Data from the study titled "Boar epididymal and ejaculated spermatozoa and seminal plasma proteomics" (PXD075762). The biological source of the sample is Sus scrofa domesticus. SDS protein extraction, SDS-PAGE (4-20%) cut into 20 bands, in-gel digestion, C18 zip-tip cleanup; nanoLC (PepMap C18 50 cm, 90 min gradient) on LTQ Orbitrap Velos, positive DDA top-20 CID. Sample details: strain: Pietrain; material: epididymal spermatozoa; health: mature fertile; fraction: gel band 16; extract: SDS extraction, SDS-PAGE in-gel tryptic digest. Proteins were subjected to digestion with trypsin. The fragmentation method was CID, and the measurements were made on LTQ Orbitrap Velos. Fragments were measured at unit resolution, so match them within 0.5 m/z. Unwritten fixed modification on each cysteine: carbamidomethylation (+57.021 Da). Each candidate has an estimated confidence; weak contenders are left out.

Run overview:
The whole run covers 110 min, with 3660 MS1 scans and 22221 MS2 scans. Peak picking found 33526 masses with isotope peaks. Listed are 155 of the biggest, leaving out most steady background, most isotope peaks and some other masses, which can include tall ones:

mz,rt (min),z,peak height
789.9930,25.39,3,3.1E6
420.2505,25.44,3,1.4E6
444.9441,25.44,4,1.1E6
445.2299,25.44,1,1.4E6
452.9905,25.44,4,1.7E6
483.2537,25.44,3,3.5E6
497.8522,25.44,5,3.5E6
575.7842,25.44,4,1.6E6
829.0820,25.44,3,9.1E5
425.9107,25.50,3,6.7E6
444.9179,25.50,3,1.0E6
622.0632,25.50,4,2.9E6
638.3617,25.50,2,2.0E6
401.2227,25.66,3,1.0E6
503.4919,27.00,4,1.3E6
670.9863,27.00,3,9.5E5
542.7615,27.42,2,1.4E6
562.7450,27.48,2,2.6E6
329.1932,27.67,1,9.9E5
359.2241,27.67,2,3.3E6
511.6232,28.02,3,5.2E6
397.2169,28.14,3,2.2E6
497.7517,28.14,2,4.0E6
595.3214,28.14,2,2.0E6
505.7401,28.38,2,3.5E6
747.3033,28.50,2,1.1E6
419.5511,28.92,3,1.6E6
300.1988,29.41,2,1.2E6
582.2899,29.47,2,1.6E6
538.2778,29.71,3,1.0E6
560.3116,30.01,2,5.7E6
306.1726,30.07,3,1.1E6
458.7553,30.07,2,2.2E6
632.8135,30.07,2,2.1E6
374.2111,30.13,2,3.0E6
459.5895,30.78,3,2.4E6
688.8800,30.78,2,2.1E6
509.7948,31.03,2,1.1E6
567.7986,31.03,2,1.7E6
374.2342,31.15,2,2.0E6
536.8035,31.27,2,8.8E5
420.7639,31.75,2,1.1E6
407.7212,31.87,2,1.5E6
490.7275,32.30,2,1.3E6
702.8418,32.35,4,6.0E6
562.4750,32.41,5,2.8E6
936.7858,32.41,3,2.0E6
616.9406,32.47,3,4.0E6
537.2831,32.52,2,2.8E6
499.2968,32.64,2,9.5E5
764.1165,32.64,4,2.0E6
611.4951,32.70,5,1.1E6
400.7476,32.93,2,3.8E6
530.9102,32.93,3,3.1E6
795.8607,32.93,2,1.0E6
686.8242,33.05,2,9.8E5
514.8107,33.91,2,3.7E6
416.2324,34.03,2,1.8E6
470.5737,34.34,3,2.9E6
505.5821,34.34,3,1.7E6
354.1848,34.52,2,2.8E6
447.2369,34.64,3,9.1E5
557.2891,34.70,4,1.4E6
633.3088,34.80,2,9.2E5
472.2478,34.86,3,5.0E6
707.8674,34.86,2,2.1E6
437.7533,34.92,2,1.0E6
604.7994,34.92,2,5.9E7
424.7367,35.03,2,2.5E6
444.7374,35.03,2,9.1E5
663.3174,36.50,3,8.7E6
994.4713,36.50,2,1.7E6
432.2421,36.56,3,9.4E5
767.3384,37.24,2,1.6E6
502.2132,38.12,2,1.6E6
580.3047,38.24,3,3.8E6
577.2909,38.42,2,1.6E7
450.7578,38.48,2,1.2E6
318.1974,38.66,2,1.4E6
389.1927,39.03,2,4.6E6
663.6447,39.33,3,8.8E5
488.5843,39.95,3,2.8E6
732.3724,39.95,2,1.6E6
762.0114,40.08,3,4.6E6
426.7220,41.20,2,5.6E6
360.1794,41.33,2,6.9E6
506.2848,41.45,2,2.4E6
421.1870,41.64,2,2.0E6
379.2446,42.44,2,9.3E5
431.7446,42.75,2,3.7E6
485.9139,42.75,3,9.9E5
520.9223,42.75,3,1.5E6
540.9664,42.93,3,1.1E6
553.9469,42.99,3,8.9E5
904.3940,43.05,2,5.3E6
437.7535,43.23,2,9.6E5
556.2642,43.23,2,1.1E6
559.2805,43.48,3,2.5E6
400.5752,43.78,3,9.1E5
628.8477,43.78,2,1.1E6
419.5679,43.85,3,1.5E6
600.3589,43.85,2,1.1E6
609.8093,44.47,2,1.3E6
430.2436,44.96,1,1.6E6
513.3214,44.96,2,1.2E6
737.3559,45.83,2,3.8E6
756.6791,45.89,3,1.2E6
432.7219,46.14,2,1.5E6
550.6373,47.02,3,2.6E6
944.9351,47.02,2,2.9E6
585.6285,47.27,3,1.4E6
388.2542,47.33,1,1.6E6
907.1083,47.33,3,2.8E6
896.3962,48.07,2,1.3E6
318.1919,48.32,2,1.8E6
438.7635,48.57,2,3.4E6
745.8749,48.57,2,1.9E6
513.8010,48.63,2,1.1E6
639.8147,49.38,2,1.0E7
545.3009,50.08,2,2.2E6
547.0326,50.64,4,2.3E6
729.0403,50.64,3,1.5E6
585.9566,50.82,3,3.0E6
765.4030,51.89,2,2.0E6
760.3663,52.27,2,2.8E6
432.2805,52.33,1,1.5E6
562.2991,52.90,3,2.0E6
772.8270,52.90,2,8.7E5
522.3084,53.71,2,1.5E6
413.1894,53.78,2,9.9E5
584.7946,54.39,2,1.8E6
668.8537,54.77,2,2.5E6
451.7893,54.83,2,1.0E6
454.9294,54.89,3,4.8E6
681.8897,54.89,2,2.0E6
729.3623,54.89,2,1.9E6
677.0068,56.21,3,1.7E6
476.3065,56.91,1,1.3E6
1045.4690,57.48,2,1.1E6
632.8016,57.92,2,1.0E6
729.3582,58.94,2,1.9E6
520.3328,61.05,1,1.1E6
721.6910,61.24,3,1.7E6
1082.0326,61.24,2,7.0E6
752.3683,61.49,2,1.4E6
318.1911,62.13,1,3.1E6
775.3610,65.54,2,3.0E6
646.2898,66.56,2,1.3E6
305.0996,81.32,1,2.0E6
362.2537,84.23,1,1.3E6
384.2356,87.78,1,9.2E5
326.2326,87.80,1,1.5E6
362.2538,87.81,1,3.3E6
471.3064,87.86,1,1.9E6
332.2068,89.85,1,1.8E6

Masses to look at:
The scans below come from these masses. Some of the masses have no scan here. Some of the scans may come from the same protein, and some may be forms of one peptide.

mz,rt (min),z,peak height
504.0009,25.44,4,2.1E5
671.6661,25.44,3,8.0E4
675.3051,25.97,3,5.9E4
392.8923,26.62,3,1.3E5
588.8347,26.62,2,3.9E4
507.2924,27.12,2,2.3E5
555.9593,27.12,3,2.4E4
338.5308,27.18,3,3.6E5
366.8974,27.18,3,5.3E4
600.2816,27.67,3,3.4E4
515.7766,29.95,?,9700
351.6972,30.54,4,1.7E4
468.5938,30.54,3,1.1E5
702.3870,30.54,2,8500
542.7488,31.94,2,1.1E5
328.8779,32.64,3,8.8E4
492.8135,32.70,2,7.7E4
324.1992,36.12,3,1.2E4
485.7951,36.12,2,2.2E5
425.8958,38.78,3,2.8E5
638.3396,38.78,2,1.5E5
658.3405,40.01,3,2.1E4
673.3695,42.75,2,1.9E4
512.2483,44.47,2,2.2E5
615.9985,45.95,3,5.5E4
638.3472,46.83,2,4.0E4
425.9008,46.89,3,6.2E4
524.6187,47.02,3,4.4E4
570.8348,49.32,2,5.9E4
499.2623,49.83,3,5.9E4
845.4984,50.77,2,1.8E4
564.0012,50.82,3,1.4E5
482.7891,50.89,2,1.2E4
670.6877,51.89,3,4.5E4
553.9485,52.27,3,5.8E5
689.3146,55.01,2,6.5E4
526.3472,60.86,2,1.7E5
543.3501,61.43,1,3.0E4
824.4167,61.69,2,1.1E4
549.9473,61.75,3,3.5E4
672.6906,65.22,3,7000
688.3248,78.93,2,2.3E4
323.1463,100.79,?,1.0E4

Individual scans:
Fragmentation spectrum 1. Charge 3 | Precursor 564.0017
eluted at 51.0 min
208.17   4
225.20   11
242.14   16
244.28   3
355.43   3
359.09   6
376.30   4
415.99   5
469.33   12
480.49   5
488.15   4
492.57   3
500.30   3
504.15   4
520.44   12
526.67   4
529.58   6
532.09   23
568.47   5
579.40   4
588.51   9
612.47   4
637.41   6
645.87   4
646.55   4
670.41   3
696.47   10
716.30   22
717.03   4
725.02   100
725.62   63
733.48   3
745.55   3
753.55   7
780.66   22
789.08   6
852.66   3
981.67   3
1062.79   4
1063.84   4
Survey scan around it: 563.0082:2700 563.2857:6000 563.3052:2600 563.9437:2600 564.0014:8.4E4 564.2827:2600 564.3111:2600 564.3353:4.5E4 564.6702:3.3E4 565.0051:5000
Candidate peptides: {"LQGTDIPLVGKVPQPK": "very high, 99%"}
Identified fragments: y2 at 244.28, y4 at 469.33, y5 at 568.47, y6 at 696.47, y7 at 753.55, y8 at 852.66, y10 at 1062.79, y10++ at 532.09, y11++ at 588.51, y12++ at 645.87, y14++ at 725.02, y15++ at 789.08, b2 at 242.14, y15-H2O+++ at 520.44, b2-NH3 at 225.20, y14-H2O++ or y14-NH3++ at 716.30, y10 13C at 1063.84

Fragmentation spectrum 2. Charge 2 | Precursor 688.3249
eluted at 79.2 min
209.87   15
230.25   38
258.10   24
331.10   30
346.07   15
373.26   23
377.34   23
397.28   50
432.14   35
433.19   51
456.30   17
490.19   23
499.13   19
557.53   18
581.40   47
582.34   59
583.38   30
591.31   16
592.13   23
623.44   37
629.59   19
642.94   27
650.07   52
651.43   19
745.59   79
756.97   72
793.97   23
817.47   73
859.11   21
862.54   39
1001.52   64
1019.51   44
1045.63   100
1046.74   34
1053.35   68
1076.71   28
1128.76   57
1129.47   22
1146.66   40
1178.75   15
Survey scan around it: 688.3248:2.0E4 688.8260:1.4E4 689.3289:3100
Candidate peptides: {"LGWPQYNWTPN": "very high, 99%"}
Identified fragments: y2 at 230.25, y3 at 331.10, y8 at 1019.51, b5 at 582.34, b6 at 745.59, b8 at 1045.63, b9 at 1146.66, b9-NH3 at 1129.47, b8 13C at 1046.74

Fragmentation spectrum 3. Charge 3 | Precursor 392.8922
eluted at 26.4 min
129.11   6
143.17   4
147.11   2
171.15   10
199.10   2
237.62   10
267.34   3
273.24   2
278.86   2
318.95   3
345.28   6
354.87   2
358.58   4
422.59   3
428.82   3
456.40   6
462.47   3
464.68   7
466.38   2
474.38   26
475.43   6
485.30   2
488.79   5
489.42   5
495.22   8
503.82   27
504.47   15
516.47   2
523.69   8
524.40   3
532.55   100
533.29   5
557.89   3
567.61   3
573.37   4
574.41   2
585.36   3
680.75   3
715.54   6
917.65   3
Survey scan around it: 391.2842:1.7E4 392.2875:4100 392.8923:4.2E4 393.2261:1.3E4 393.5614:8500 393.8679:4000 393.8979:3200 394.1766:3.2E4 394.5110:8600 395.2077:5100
Candidate peptides: {"LGYKLQPTEK": "very high, 99%"}
Identified fragments: y1 at 147.11, y4 at 474.38, y4++ at 237.62, y6 at 715.54, y6++ at 358.58, y7++ at 422.59, y8++ at 503.82, y9++ at 532.55, b2 at 171.15, b4 at 462.47, y4-H2O at 456.40, a2 at 143.17, y8-H2O++ or y8-NH3++ at 495.22, y9-H2O++ or y9-NH3++ at 523.69, y4 13C at 475.43

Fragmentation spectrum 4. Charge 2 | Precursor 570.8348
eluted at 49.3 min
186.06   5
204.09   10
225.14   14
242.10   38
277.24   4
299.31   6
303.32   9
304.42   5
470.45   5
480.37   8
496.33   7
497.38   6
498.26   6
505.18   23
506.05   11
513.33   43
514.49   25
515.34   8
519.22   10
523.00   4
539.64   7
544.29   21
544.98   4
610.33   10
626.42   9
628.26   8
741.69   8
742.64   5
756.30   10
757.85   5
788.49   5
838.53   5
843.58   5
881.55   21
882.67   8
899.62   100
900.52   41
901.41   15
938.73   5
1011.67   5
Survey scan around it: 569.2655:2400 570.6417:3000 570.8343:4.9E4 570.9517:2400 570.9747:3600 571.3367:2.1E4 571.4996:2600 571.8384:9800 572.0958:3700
Against scan 1, this peptide measures about 549.33 Da lighter. Shared peaks include scan 1's b2. Moved by the same mass: that scan's y7 to 204.09 (y2 here), y8 to 303.32 (y3 here), y10 to 513.33 (y5 here).
Candidate peptides: {"LQGTDIPLVGK": "very high, 99%"}
Identified fragments: y2 at 204.09, y3 at 303.32, y5 at 513.33, y6 at 626.42, y9 at 899.62, b2 at 242.10, b3 at 299.31, b6 at 628.26, b8 at 838.53, y2-H2O at 186.06, y5-NH3 at 496.33, y9-H2O at 881.55, b2-NH3 at 225.14, b6-H2O at 610.33, y9-H2O 13C at 882.67, y9 13C at 900.52

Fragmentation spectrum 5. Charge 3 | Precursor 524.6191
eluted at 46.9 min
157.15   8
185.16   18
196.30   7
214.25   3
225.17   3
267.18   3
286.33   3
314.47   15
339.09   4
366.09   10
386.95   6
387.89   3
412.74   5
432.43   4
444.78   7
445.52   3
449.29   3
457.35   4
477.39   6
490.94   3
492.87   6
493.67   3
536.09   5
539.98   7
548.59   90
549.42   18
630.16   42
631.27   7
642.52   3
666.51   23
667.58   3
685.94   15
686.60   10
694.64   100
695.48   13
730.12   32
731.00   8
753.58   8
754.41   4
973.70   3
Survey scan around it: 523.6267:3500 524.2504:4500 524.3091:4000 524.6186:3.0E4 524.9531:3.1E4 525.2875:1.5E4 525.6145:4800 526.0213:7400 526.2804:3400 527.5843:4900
Candidate peptides: {"LAEYPPELDKLQR": "high, 90%"}
Identified fragments: y6++ at 386.95, y9++ at 548.59, y9+++ at 366.09, y10++ at 630.16, y11++ at 694.64, y12++ at 730.12, b2 at 185.16, b3 at 314.47, b4 at 477.39, y5-NH3 at 642.52, y8-H2O++ at 490.94

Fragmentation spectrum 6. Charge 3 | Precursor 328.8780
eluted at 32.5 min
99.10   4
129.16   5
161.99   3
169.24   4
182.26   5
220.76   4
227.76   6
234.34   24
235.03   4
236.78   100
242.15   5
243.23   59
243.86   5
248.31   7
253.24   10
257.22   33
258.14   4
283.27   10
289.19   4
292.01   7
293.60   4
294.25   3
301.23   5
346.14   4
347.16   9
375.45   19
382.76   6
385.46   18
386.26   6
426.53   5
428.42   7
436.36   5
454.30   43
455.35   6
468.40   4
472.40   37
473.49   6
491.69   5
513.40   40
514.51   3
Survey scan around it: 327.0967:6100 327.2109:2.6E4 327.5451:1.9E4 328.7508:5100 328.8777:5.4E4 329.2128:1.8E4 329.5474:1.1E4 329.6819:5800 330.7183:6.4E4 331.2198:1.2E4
Candidate peptides: {"IKASLPSIR": "very high, 98%"}
Identified fragments: y3 at 375.45, y4 at 472.40, y4++ at 236.78, y8++ at 436.36, b2 at 242.15, b5 at 513.40, b5++ at 257.22, y4 13C at 473.49, b5 13C at 514.51

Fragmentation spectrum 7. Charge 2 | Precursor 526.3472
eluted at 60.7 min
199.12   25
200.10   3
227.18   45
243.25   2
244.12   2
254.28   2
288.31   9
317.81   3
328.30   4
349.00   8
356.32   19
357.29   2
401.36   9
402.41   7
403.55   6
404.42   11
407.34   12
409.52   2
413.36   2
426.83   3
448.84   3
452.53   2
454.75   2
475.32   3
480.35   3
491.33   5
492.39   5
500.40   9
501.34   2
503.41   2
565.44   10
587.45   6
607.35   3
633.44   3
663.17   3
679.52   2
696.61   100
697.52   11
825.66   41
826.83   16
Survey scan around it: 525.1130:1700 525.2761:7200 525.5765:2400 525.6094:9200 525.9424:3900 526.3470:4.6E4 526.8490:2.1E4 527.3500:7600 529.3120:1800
Candidate peptides: {"LLEPVVIIR": "very high, 99%"}
Identified fragments: y2 at 288.31, y3 at 401.36, y4 at 500.40, y6 at 696.61, y6++ at 349.00, y7 at 825.66, y7++ at 413.36, b2 at 227.18, b3 at 356.32, y6-NH3 at 679.52, y7-H2O++ at 404.42, b6-H2O at 633.44, a3 at 328.30, b3 13C at 357.29, y4 13C at 501.34, y6 13C at 697.52, y7 13C at 826.83

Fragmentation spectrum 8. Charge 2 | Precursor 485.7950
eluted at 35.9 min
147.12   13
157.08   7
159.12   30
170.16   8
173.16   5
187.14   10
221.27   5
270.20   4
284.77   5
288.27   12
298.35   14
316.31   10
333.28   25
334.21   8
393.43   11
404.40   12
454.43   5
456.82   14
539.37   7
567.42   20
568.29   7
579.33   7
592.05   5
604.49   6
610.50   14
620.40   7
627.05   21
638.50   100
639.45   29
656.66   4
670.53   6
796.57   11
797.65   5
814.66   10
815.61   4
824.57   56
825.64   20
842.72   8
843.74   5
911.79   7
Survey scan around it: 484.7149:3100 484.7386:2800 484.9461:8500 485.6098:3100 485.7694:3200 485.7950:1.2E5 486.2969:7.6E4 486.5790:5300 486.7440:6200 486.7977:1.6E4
Candidate peptides: {"RPLSLAWK": "very high, 99%"}
Identified fragments: y1 at 147.12, y2 at 333.28, y3 at 404.40, y5 at 604.49, y7 at 814.66, b4 at 454.43, b5 at 567.42, b6 at 638.50, b7 at 824.57, y2-NH3 at 316.31, b6-H2O at 620.40, a5 at 539.37, a6 at 610.50, y7-H2O or a7 at 796.57, imm(W) at 159.12, b5 13C at 568.29, b6 13C at 639.45, y7 13C at 815.61, b7 13C at 825.64

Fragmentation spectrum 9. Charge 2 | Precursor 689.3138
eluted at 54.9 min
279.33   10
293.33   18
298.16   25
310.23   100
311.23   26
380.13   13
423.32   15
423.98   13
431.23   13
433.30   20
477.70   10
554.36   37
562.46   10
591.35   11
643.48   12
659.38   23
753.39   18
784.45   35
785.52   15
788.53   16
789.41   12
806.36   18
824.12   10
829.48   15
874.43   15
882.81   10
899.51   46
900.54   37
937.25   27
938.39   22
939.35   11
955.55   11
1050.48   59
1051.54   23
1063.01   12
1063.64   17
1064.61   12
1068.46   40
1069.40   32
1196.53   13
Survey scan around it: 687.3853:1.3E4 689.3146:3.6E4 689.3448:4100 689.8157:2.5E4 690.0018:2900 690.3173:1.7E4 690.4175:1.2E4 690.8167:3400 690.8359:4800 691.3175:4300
Candidate peptides: {"ESVYDTEMIKY": "very high, 99%"}
Identified fragments: y2 at 310.23, y3 at 423.32, y4 at 554.36, y6 at 784.45, y7 at 899.51, b8 at 955.55, b9 at 1068.46, b10 at 1196.53, b3-H2O at 298.16, b7-H2O at 806.36, b9-H2O at 1050.48, y6 13C at 785.52, b9-H2O 13C at 1051.54, b9 13C at 1069.40

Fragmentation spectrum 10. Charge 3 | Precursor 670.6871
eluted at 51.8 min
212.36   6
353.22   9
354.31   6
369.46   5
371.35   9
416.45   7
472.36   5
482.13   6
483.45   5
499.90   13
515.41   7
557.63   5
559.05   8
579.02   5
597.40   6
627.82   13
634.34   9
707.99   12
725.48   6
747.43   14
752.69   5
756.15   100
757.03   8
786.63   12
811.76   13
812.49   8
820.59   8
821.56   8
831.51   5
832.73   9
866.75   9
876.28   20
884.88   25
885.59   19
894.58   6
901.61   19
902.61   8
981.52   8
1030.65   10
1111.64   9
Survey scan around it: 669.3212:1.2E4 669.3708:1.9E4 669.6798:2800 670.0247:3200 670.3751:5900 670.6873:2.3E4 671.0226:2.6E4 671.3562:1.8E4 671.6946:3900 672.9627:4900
Candidate peptides: {"[Acetyl]-AKEEPPSISKDLQELQR": "very high, 99%"}
Identified fragments: y3 at 416.45, y6 at 786.63, y7 at 901.61, y8++ at 515.41, y9++ at 559.05, y13++ at 756.15, y14++ at 820.59, y15++ at 884.88, b3 at 371.35, b5 at 597.40, b8 at 894.58, b9 at 981.52, y14-H2O++ at 811.76, y15-H2O++ at 876.28, b3-H2O at 353.22, y7 13C at 902.61

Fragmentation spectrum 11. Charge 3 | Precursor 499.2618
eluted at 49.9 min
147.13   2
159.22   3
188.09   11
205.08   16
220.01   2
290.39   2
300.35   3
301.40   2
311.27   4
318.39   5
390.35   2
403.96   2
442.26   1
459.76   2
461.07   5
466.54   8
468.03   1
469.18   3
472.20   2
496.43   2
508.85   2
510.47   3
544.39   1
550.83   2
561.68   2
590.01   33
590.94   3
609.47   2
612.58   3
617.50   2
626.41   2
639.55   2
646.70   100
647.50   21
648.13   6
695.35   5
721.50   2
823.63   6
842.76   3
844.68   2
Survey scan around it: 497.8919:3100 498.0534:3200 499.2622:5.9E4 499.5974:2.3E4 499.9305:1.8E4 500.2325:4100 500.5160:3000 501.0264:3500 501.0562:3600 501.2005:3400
Candidate peptides: {"GM[Oxidation]LGNAIKWNFTK": "very high, 99%"}
Identified fragments: y5 at 695.35, y6 at 823.63, y10++ at 590.01, y11++ at 646.70, b2 at 205.08, b5-NH3 at 472.20, b4++ or b2-NH3 at 188.09, imm(W) at 159.22

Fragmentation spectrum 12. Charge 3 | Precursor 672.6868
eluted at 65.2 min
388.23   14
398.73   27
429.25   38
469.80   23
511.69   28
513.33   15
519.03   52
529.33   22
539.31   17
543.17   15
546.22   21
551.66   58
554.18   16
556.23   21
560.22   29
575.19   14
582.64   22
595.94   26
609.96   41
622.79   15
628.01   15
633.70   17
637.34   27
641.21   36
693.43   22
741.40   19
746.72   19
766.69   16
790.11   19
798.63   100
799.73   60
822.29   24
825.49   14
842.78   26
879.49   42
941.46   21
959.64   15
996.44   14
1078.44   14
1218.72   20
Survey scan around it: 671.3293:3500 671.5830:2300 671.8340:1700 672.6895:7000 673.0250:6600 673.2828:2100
Candidate peptides: {"DREQTLAAAYVPVMLNPK": "moderate, 65%"}
Identified fragments: y7 at 798.63, y12++ at 637.34, b4 at 529.33, b10++ at 560.22, b11 at 1218.72, b11++ at 609.96, y8-H2O at 879.49, b9-H2O++ at 469.80, y7 13C at 799.73

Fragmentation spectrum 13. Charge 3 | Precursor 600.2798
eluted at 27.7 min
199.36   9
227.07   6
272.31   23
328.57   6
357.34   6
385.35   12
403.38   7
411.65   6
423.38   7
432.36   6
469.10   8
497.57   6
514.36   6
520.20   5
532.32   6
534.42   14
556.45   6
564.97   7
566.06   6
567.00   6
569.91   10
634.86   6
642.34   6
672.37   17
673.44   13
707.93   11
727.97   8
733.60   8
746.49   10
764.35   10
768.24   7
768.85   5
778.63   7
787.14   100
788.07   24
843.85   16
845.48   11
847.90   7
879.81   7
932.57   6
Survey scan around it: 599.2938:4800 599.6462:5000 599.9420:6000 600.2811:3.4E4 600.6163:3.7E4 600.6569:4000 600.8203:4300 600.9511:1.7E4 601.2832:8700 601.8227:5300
Candidate peptides: {"LLTQHNCSGDCQLPR": "very high, 99%"}
Identified fragments: y2 at 272.31, y3 at 385.35, y5 at 673.44, y7 at 845.48, y7++ at 423.38, y8 at 932.57, y11++ at 672.37, y13++ at 787.14, y14++ at 843.85, b12++ at 707.93, b13++ at 764.35, b11-H2O++ at 634.86, a2 at 199.36, b8-H2O++ or b8-NH3++ at 469.10

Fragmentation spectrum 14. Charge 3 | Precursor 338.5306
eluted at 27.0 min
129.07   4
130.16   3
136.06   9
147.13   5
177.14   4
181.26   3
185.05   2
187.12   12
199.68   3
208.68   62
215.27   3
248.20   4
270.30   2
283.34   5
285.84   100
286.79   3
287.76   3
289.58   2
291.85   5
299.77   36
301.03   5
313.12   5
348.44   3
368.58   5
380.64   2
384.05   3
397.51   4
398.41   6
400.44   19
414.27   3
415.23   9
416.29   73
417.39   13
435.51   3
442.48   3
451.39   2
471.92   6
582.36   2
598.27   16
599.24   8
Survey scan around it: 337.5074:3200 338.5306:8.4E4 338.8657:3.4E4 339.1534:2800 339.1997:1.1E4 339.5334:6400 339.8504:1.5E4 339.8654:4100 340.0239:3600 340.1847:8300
Candidate peptides: {"ALHYLPATK": "very high, 99%"}
Identified fragments: y1 at 147.13, y2 at 248.20, y4 at 416.29, y4++ at 208.68, y7++ at 415.23, y8++ at 471.92, b2 at 185.05, b5 at 598.27, b5++ at 299.77, b6++ at 348.44, imm(Y) at 136.06, y4 13C at 417.39, b5 13C at 599.24

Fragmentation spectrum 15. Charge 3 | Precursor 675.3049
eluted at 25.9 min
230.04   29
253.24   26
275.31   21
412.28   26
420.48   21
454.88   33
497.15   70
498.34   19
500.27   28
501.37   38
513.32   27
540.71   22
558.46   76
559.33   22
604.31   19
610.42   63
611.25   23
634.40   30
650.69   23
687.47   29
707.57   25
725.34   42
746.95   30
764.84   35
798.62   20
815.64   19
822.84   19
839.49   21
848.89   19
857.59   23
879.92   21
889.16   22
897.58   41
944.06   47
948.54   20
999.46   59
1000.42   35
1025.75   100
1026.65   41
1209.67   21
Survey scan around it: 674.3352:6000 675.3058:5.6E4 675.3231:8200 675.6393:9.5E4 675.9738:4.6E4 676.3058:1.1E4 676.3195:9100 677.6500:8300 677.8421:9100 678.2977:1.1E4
Candidate peptides: {"HDEDIDNCPLQEGPEKK": "very high, 99%"}
Identified fragments: y2 at 275.31, y4 at 501.37, y5 at 558.46, y6 at 687.47, y7 at 815.64, y9 at 1025.75, y9++ at 513.32, y11++ at 650.69, y13++ at 764.84, y16++ at 944.06, b2 at 253.24, b4 at 497.15, b5 at 610.42, b6 at 725.34, b7 at 839.49, b7++ at 420.48, b8 at 999.46, b8++ at 500.27, b10 at 1209.67, b4 13C at 498.34, y5 13C at 559.33, b5 13C at 611.25, b8 13C at 1000.42, y9 13C at 1026.65

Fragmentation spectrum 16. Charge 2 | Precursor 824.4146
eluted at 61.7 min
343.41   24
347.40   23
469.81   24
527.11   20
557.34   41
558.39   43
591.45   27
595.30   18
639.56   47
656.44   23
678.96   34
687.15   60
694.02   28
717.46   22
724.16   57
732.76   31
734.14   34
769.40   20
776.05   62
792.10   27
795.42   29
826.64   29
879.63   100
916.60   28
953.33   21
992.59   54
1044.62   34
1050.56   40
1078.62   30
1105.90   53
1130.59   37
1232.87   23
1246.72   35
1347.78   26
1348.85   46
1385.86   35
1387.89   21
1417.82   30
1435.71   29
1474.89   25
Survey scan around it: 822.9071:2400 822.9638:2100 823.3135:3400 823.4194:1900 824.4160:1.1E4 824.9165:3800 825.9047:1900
Candidate peptides: {"GRSPEEIFQMALNR": "very high, 99%"}
Identified fragments: y7 at 879.63, y8 at 992.59, y11 at 1347.78, b6 at 656.44, b7 at 769.40, b8 at 916.60, b9 at 1044.62, b11 at 1246.72, y12-NH3 at 1417.82

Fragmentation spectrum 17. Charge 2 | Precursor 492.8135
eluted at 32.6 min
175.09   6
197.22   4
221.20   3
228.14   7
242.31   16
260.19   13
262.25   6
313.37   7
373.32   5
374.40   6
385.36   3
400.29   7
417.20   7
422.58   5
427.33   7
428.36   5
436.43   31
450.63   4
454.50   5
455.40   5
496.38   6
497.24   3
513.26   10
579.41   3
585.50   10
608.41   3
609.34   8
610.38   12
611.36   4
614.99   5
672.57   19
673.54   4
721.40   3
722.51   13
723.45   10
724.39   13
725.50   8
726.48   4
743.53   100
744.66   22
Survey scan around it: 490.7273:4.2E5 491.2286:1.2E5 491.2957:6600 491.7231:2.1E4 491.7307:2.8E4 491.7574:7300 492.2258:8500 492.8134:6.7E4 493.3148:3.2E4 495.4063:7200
Same neutral mass as scan 6, in a different charge state and at about the same time. Shared peaks include scan 6's b2, b5 and y8++.
Candidate peptides: {"IKASLPSIR": "very high, 99%"}
Identified fragments: y1 at 175.09, y5 at 585.50, y6 at 672.57, y7 at 743.53, y8++ at 436.43, b2 at 242.31, b3 at 313.37, b4 at 400.29, b5 at 513.26, b6 at 610.38, y4-H2O at 454.50, y4-NH3 at 455.40, b5-NH3 at 496.38, b6 13C at 611.36, y6 13C at 673.54, y7 13C at 744.66

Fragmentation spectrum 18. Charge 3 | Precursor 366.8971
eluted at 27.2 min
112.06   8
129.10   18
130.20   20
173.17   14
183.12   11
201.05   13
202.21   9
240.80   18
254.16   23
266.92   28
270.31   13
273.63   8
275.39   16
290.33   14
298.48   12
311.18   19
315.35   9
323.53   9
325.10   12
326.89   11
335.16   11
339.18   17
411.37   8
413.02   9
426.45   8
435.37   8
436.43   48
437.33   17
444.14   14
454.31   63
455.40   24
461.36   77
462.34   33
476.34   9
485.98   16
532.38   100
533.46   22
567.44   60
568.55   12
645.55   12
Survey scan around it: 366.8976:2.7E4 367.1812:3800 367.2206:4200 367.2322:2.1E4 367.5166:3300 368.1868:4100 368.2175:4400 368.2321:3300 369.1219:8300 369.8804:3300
Against scan 8, this peptide measures about 128.09 Da heavier. Shared peaks include that scan's b4 and b5. Shifted by that mass: that scan's y2 to 461.36 (y3 here), y3 to 532.38 (y4 here).
Candidate peptides: {"RPLSLAWKK": "very high, 99%"}
Identified fragments: y3 at 461.36, y4 at 532.38, y4++ at 266.92, y5 at 645.55, y5++ at 323.53, b2 at 254.16, b4 at 454.31, b5 at 567.44, b7++ at 413.02, y2 or b5-H2O++ at 275.39, b4 13C at 455.40, y3 13C at 462.34, y4 13C at 533.46, b5 13C at 568.55

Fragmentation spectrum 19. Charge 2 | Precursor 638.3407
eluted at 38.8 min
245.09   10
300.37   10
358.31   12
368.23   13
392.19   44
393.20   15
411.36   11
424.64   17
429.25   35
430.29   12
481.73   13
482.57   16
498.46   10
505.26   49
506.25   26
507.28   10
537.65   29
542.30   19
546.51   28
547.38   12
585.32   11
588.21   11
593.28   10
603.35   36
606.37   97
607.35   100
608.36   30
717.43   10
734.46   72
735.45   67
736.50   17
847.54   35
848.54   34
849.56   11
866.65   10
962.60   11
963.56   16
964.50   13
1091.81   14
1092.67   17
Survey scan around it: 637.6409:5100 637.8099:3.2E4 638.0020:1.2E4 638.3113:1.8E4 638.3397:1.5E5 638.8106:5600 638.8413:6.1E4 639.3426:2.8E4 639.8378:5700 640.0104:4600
Candidate peptides: {"ALEDLKTLGCR": "very high, 99%"}
Identified fragments: y3 at 392.19, y4 at 505.26, y5 at 606.37, y6 at 734.46, y7 at 847.54, y8 at 962.60, y8++ at 481.73, y9++ at 546.51, b4 at 429.25, b5 at 542.30, y6-NH3 at 717.43, b4-H2O at 411.36, b8-H2O at 866.65, y3 13C at 393.20, b4 13C at 430.29

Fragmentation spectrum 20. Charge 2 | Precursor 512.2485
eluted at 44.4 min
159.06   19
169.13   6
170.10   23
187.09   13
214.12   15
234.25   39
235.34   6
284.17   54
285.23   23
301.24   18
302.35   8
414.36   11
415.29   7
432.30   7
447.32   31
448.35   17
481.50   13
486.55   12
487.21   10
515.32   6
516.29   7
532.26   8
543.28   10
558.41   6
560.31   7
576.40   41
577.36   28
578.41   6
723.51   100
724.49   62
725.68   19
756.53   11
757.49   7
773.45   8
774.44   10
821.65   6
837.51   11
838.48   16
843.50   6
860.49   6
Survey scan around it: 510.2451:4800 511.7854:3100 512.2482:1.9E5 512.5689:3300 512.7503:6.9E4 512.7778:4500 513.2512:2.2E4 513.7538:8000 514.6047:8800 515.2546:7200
Candidate peptides: {"WNFENVSK": "very high, 99%"}
Identified fragments: y2 at 234.25, y4 at 447.32, y5 at 576.40, y6 at 723.51, y7 at 837.51, b2 at 301.24, b4 at 577.36, y5-H2O at 558.41, b2-NH3 at 284.17, b4-NH3 at 560.31, b6-NH3 at 773.45, b7-NH3 at 860.49, b4 13C at 578.41

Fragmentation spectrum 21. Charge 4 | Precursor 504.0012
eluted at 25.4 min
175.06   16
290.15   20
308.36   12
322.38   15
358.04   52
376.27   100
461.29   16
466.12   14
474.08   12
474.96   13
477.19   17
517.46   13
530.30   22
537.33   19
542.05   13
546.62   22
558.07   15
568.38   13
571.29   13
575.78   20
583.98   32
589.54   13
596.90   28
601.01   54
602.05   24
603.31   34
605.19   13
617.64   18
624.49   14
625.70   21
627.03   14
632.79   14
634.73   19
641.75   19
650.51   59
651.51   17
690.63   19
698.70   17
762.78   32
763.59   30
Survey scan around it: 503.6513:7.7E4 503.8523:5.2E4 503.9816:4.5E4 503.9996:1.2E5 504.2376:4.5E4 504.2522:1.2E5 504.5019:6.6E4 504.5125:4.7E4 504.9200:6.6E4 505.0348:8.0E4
Candidate peptides: {"VGHVHLAPSHQSCNLGSGR": "very high, 99%"}
Identified fragments: y1 at 175.06, y4 at 376.27, y6 at 603.31, y12++ at 650.51, b5 at 530.30, b6++ at 322.38, b7++ at 358.04, b14++ at 762.78

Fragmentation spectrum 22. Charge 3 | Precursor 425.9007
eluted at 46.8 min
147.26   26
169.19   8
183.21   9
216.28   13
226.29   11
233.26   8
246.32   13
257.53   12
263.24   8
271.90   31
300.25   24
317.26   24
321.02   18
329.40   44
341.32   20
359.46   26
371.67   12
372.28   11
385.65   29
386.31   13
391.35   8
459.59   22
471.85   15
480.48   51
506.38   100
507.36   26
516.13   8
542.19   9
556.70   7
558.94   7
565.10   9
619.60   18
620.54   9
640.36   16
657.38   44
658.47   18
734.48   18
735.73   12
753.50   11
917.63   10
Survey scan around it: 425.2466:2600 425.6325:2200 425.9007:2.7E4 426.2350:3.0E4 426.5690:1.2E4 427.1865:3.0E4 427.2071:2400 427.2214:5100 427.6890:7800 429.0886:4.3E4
Candidate peptides: {"CRPQDLFLVK": "very high, 99%"}
Identified fragments: y1 at 147.26, y2 at 246.32, y3 at 359.46, y4 at 506.38, y5 at 619.60, y6 at 734.48, y8++ at 480.48, b2 at 317.26, b4++ at 271.90, b5 at 657.38, b5++ at 329.40, b7 at 917.63, b7++ at 459.59, b8++ at 516.13, y3-H2O at 341.32, b2-NH3 at 300.25, b5-NH3 at 640.36, y4 13C at 507.36, y5 13C at 620.54, b5 13C at 658.47

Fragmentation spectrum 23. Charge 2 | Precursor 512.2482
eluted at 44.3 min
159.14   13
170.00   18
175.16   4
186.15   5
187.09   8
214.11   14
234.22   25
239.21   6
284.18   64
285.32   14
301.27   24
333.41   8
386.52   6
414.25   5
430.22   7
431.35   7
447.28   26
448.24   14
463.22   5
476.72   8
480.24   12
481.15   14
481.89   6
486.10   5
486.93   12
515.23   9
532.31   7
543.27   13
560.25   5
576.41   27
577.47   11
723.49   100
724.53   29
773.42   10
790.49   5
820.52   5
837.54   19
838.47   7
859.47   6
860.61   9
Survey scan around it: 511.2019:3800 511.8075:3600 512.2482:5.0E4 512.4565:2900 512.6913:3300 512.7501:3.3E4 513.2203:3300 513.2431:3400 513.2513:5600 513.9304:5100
The same precursor as scan 20 and at about the same time. Shared peaks include scan 20's b2, y2, y4, y5, y6 and y7.
Candidate peptides: {"WNFENVSK": "very high, 99%"}
Identified fragments: y2 at 234.22, y3 at 333.41, y4 at 447.28, y5 at 576.41, y6 at 723.49, y7 at 837.54, b2 at 301.27, b6 at 790.49, y7-NH3 at 820.52, b2-NH3 at 284.18, b3-H2O at 430.22, b3-NH3 at 431.35, b4-NH3 at 560.25, b6-NH3 at 773.42, b7-H2O at 859.47, y5 13C at 577.47, y6 13C at 724.53, y7 13C at 838.47

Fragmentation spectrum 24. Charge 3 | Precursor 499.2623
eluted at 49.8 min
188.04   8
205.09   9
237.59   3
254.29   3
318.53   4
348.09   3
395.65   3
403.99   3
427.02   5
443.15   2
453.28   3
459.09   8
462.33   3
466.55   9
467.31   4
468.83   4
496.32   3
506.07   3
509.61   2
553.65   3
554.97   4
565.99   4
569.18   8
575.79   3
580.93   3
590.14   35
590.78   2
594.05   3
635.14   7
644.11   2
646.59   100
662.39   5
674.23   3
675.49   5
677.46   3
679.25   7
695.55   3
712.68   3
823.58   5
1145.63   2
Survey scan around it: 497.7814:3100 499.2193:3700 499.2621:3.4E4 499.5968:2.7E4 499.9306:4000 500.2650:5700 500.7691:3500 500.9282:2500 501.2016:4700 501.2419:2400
Same precursor as scan 11 and at about the same time. Shared peaks include that scan's b2, y5, y6, y10++ and y11++.
Candidate peptides: {"GM[Oxidation]LGNAIKWNFTK": "very high, 99%"}
Identified fragments: y5 at 695.55, y6 at 823.58, y7++ at 468.83, y10++ at 590.14, y11++ at 646.59, b2 at 205.09, b12++ at 675.49, y5-H2O at 677.46

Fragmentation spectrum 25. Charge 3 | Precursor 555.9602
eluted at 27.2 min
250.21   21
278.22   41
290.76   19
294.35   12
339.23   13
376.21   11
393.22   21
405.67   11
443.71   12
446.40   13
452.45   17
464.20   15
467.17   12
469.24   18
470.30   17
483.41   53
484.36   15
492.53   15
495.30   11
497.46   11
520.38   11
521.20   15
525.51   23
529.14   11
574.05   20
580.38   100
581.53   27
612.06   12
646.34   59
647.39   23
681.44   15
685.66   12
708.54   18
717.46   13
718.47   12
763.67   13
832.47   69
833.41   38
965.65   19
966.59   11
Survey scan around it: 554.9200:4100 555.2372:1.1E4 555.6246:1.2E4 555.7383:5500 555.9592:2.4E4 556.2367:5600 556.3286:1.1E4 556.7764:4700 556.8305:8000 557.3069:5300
Candidate peptides: {"EVKQLQEETPPGGPR picked at isotope +1": "high, 90%"}
Identified fragments: y5 at 483.41, y6 at 580.38, y7 at 681.44, y8++ at 405.67, b3-H2O at 339.23, b6-H2O at 708.54, y6++ or b5-H2O++ at 290.76, y5 13C at 484.36, y6 13C at 581.53

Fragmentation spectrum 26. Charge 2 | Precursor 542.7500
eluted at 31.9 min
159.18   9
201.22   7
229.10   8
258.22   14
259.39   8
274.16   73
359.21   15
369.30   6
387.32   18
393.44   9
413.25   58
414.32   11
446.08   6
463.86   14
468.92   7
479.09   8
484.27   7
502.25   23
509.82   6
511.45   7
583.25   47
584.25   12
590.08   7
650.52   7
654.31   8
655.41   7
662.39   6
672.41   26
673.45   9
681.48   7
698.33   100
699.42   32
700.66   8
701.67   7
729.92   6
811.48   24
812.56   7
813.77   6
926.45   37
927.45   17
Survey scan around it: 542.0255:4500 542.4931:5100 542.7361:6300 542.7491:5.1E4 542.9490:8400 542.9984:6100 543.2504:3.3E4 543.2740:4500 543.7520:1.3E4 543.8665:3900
Candidate peptides: {"SADLDGLHQE": "very high, 99%"}
Identified fragments: y3 at 413.25, y5 at 583.25, y6 at 698.33, y7 at 811.48, y8 at 926.45, y8++ at 463.86, b2 at 159.18, b3 at 274.16, b4 at 387.32, b5 at 502.25, b7 at 672.41, y2-H2O at 258.22, y6-NH3 at 681.48, b4-H2O at 369.30, b5-H2O at 484.27, b7-H2O at 654.31, a4 at 359.21, y3 13C at 414.32, y5 13C at 584.25, b7 13C at 673.45, y6 13C at 699.42, y7 13C at 812.56, y8 13C at 927.45

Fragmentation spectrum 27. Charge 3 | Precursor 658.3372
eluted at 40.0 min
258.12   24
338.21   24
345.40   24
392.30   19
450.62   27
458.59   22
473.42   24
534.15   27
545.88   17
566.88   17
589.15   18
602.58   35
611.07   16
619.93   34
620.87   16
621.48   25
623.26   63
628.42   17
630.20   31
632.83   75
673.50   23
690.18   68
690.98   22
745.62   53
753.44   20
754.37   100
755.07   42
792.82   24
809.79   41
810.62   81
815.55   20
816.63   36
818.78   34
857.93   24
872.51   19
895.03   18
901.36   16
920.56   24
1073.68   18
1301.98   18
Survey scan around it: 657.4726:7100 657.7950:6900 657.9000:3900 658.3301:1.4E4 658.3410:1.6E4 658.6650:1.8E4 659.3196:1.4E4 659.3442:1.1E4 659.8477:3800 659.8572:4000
Candidate peptides: {"[Gln->pyro-Glu]-QILQENYGQKDAEKVAR": "high, 90%"}
Identified fragments: y3 at 345.40, y4 at 473.42, y5 at 602.58, y6 at 673.50, y11++ at 632.83, y12++ at 690.18, y13++ at 754.37, y14++ at 818.78, y16+++ at 621.48, b3 at 338.21, b7 at 872.51, y13-H2O++ at 745.62

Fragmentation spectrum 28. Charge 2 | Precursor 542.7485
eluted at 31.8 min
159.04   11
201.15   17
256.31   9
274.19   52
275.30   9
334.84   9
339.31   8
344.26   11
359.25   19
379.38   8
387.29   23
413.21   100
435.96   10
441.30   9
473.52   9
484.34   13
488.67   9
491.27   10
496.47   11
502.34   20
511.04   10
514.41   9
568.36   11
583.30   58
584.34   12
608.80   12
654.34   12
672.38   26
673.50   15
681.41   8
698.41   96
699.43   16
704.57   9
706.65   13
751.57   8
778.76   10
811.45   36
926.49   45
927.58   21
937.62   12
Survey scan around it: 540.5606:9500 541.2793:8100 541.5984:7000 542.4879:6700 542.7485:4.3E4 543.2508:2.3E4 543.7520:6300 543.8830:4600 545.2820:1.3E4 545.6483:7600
The same precursor as scan 26 and at about the same time. Recurring here: that scan's b4, b5, b7, y3, y5, y6, y7 and y8.
Candidate peptides: {"SADLDGLHQE": "very high, 99%"}
Identified fragments: y3 at 413.21, y5 at 583.30, y6 at 698.41, y7 at 811.45, y8 at 926.49, b2 at 159.04, b3 at 274.19, b4 at 387.29, b5 at 502.34, b7 at 672.38, b9 at 937.62, y6-NH3 at 681.41, b5-H2O at 484.34, b7-H2O at 654.34, a4 at 359.25, y5 13C at 584.34, b7 13C at 673.50, y6 13C at 699.43, y8 13C at 927.58

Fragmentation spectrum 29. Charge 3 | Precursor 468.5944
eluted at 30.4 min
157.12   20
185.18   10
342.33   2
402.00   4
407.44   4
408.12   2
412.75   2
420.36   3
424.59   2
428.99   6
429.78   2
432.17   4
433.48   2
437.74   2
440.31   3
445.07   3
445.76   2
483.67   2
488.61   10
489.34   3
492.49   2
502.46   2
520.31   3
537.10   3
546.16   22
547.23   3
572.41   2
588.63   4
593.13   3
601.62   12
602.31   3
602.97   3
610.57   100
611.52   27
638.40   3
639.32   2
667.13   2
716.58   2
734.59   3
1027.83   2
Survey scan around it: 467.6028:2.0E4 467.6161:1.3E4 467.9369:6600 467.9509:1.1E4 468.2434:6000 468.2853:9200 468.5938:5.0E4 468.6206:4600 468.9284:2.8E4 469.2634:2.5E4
Against scan 19, this peptide measures about 128.09 Da heavier. Moved by the same mass, divided by the ion's charge: that scan's y3 to 520.31 (y4 here), y5 to 734.59 (y6 here), y8++ to 546.16 (y9++ here), y9++ to 610.57 (y10++ here).
Candidate peptides: {"ALEDLKTLGCRK": "very high, 99%"}
Identified fragments: y4 at 520.31, y6 at 734.59, y8++ at 488.61, y9++ at 546.16, y10++ at 610.57, y10+++ at 407.44, y11++ at 667.13, b2 at 185.18, y10-H2O++ at 601.62, a2 at 157.12

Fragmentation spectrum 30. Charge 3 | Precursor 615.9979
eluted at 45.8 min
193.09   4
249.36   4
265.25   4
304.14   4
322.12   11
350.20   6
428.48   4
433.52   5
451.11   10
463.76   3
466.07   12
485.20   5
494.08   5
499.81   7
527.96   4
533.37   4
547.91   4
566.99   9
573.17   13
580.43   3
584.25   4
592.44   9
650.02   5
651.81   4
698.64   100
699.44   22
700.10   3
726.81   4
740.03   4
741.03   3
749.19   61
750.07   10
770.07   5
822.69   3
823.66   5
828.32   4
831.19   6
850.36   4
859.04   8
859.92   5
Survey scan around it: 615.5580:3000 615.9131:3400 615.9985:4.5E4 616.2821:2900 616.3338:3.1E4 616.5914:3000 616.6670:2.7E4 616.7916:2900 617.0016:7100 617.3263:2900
Candidate peptides: {"[Acetyl]-SGYTPDEKLRLQQLR": "very high, 99%"}
Identified fragments: y7++ at 463.76, y8++ at 527.96, y9++ at 592.44, y10++ at 650.02, y11++ at 698.64, y11+++ at 466.07, y12++ at 749.19, y14++ at 859.04, y14+++ at 573.17, b3 at 350.20, b4 at 451.11, b11++ at 651.81, y14-H2O+++ at 566.99, a3 at 322.12

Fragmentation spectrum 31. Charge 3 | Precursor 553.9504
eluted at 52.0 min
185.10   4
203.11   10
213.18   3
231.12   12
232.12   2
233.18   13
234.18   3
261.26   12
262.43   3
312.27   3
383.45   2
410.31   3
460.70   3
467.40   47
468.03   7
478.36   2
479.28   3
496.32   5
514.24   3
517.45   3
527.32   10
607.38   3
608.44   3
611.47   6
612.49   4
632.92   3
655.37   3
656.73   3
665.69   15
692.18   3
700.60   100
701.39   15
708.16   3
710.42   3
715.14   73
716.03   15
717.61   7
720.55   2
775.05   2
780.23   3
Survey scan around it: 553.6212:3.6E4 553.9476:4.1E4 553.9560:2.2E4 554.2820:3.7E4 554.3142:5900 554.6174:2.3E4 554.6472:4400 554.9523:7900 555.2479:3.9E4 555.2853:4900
Candidate peptides: {"TEVNYTQ[Deamidated]LVDLHAR": "high, 90%"}
Identified fragments: y4 at 496.32, y5 at 611.47, y6 at 710.42, y9++ at 527.32, y11++ at 665.69, y12++ at 715.14, b2 at 231.12, b5 at 607.38, y4-H2O at 478.36, y4-NH3 at 479.28, b2-H2O at 213.18, a2 at 203.11

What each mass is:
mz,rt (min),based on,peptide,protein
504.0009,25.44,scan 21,VGHVHLAPSHQSCNLGSGR,IL4I1
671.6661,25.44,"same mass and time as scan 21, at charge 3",VGHVHLAPSHQSCNLGSGR,IL4I1
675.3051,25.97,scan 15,HDEDIDNCPLQEGPEKK,Probable cystatin-15 (A0A8D0IZE6)
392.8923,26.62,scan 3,LGYKLQPTEK,IL4I1
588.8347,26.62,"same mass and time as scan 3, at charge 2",LGYKLQPTEK,IL4I1
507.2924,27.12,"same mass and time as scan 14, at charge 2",ALHYLPATK,IL4I1
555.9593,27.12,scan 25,EVKQLQEETPPGGPR picked at isotope +1,NADH dehydrogenase [ubiquinone] 1 beta subcomplex subunit 9 (A0A8D1V2C8)
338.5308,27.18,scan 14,ALHYLPATK,IL4I1
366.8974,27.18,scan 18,RPLSLAWKK,Uncharacterized protein (A0A8D0SLH5)
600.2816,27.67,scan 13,LLTQHNCSGDCQLPR,Lipid droplet assembly factor 1 (A0A8D0TT14)
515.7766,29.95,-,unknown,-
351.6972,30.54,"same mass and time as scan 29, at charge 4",ALEDLKTLGCRK,IL4I1
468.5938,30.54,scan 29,ALEDLKTLGCRK,IL4I1
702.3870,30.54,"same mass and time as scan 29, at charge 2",ALEDLKTLGCRK,IL4I1
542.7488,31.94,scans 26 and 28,SADLDGLHQE,Lipid droplet assembly factor 1 (A0A8D0TT14)
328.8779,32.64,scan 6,IKASLPSIR,PGK2
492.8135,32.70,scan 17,IKASLPSIR,PGK2
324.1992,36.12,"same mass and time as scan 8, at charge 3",RPLSLAWK,Uncharacterized protein (A0A8D0SLH5)
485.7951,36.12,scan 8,RPLSLAWK,Uncharacterized protein (A0A8D0SLH5)
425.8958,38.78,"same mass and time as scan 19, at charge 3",ALEDLKTLGCR,IL4I1
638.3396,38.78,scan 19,ALEDLKTLGCR,IL4I1
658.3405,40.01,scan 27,[Gln->pyro-Glu]-QILQENYGQKDAEKVAR,Farnesyl pyrophosphate synthase (A0A481DNJ7)
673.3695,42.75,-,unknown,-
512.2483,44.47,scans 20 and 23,WNFENVSK,Probable cystatin-15 (A0A8D0IZE6)
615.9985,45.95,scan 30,[Acetyl]-SGYTPDEKLRLQQLR,NDUFB6
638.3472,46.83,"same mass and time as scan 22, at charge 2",CRPQDLFLVK,ATP6V1E2
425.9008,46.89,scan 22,CRPQDLFLVK,ATP6V1E2
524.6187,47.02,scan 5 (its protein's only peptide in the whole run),LAEYPPELDKLQR,Coiled-coil domain containing 183 (A0A4X1SEE0) (rests on one peptide)
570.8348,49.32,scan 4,LQGTDIPLVGK,ZC2HC1B
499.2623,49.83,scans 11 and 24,GM[Oxidation]LGNAIKWNFTK,GPX4
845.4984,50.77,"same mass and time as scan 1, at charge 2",LQGTDIPLVGKVPQPK,ZC2HC1B
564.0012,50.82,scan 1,LQGTDIPLVGKVPQPK,ZC2HC1B
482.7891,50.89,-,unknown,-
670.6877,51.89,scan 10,[Acetyl]-AKEEPPSISKDLQELQR,Lipid droplet assembly factor 1 (A0A8D0TT14)
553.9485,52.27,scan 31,TEVNYTQ[Deamidated]LVDLHAR,GPX4
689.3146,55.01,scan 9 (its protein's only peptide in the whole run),ESVYDTEMIKY,Uncharacterized protein (A0A8D1DKE7) (rests on one peptide)
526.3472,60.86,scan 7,LLEPVVIIR,ATP6V1E2
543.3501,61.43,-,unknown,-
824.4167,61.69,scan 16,GRSPEEIFQMALNR,IL4I1
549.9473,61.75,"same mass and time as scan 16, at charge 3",GRSPEEIFQMALNR,IL4I1
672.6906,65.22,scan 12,DREQTLAAAYVPVMLNPK (uncertain),"Uncharacterized protein (A0A8D0SLH5), if the peptide is right"
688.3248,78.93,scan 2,LGWPQYNWTPN,ACE
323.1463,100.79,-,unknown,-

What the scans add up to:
- Scans 1 and 4: 2 peptides of Zinc finger C2HC-type containing 1B (ZC2HC1B, A0A8D1DCC3). These scans cover residues 55-70 of its 221 residues.
- Scans 3, 14, 16, 19, 21 and 29: 6 peptides of Amine oxidase (IL4I1, A0A8D0TQD1). These scans cover residues 175-210, 355-363 and 538-556 of its 578 residues.
- Scans 7 and 22: 2 peptides of ATPase H+ transporting V1 subunit E2 (ATP6V1E2, A0A4X1SHU1). These scans cover residues 202-220 of its 301 residues.
- Scans 8 and 18: 2 peptides of Uncharacterized protein (A0A8D0SLH5). These scans cover residues 38-46 of its 122 residues. Scan 12 may belong here too.
- Scans 10, 13, 26 and 28: 3 peptides of Lipid droplet assembly factor 1 (A0A8D0TT14). These scans cover residues 2-18, 136-150 and 152-161 of its 161 residues.
- Scans 11, 24 and 31: 2 peptides of Phospholipid hydroperoxide glutathione peroxidase (GPX4, P36968). These scans cover residues 76-89 and 155-167 of its 197 residues.
- Scans 15, 20 and 23: 2 peptides of Probable cystatin-15 (LOC100515765, A0A8D0IZE6). These scans cover residues 21-28 and 85-101 of its 128 residues.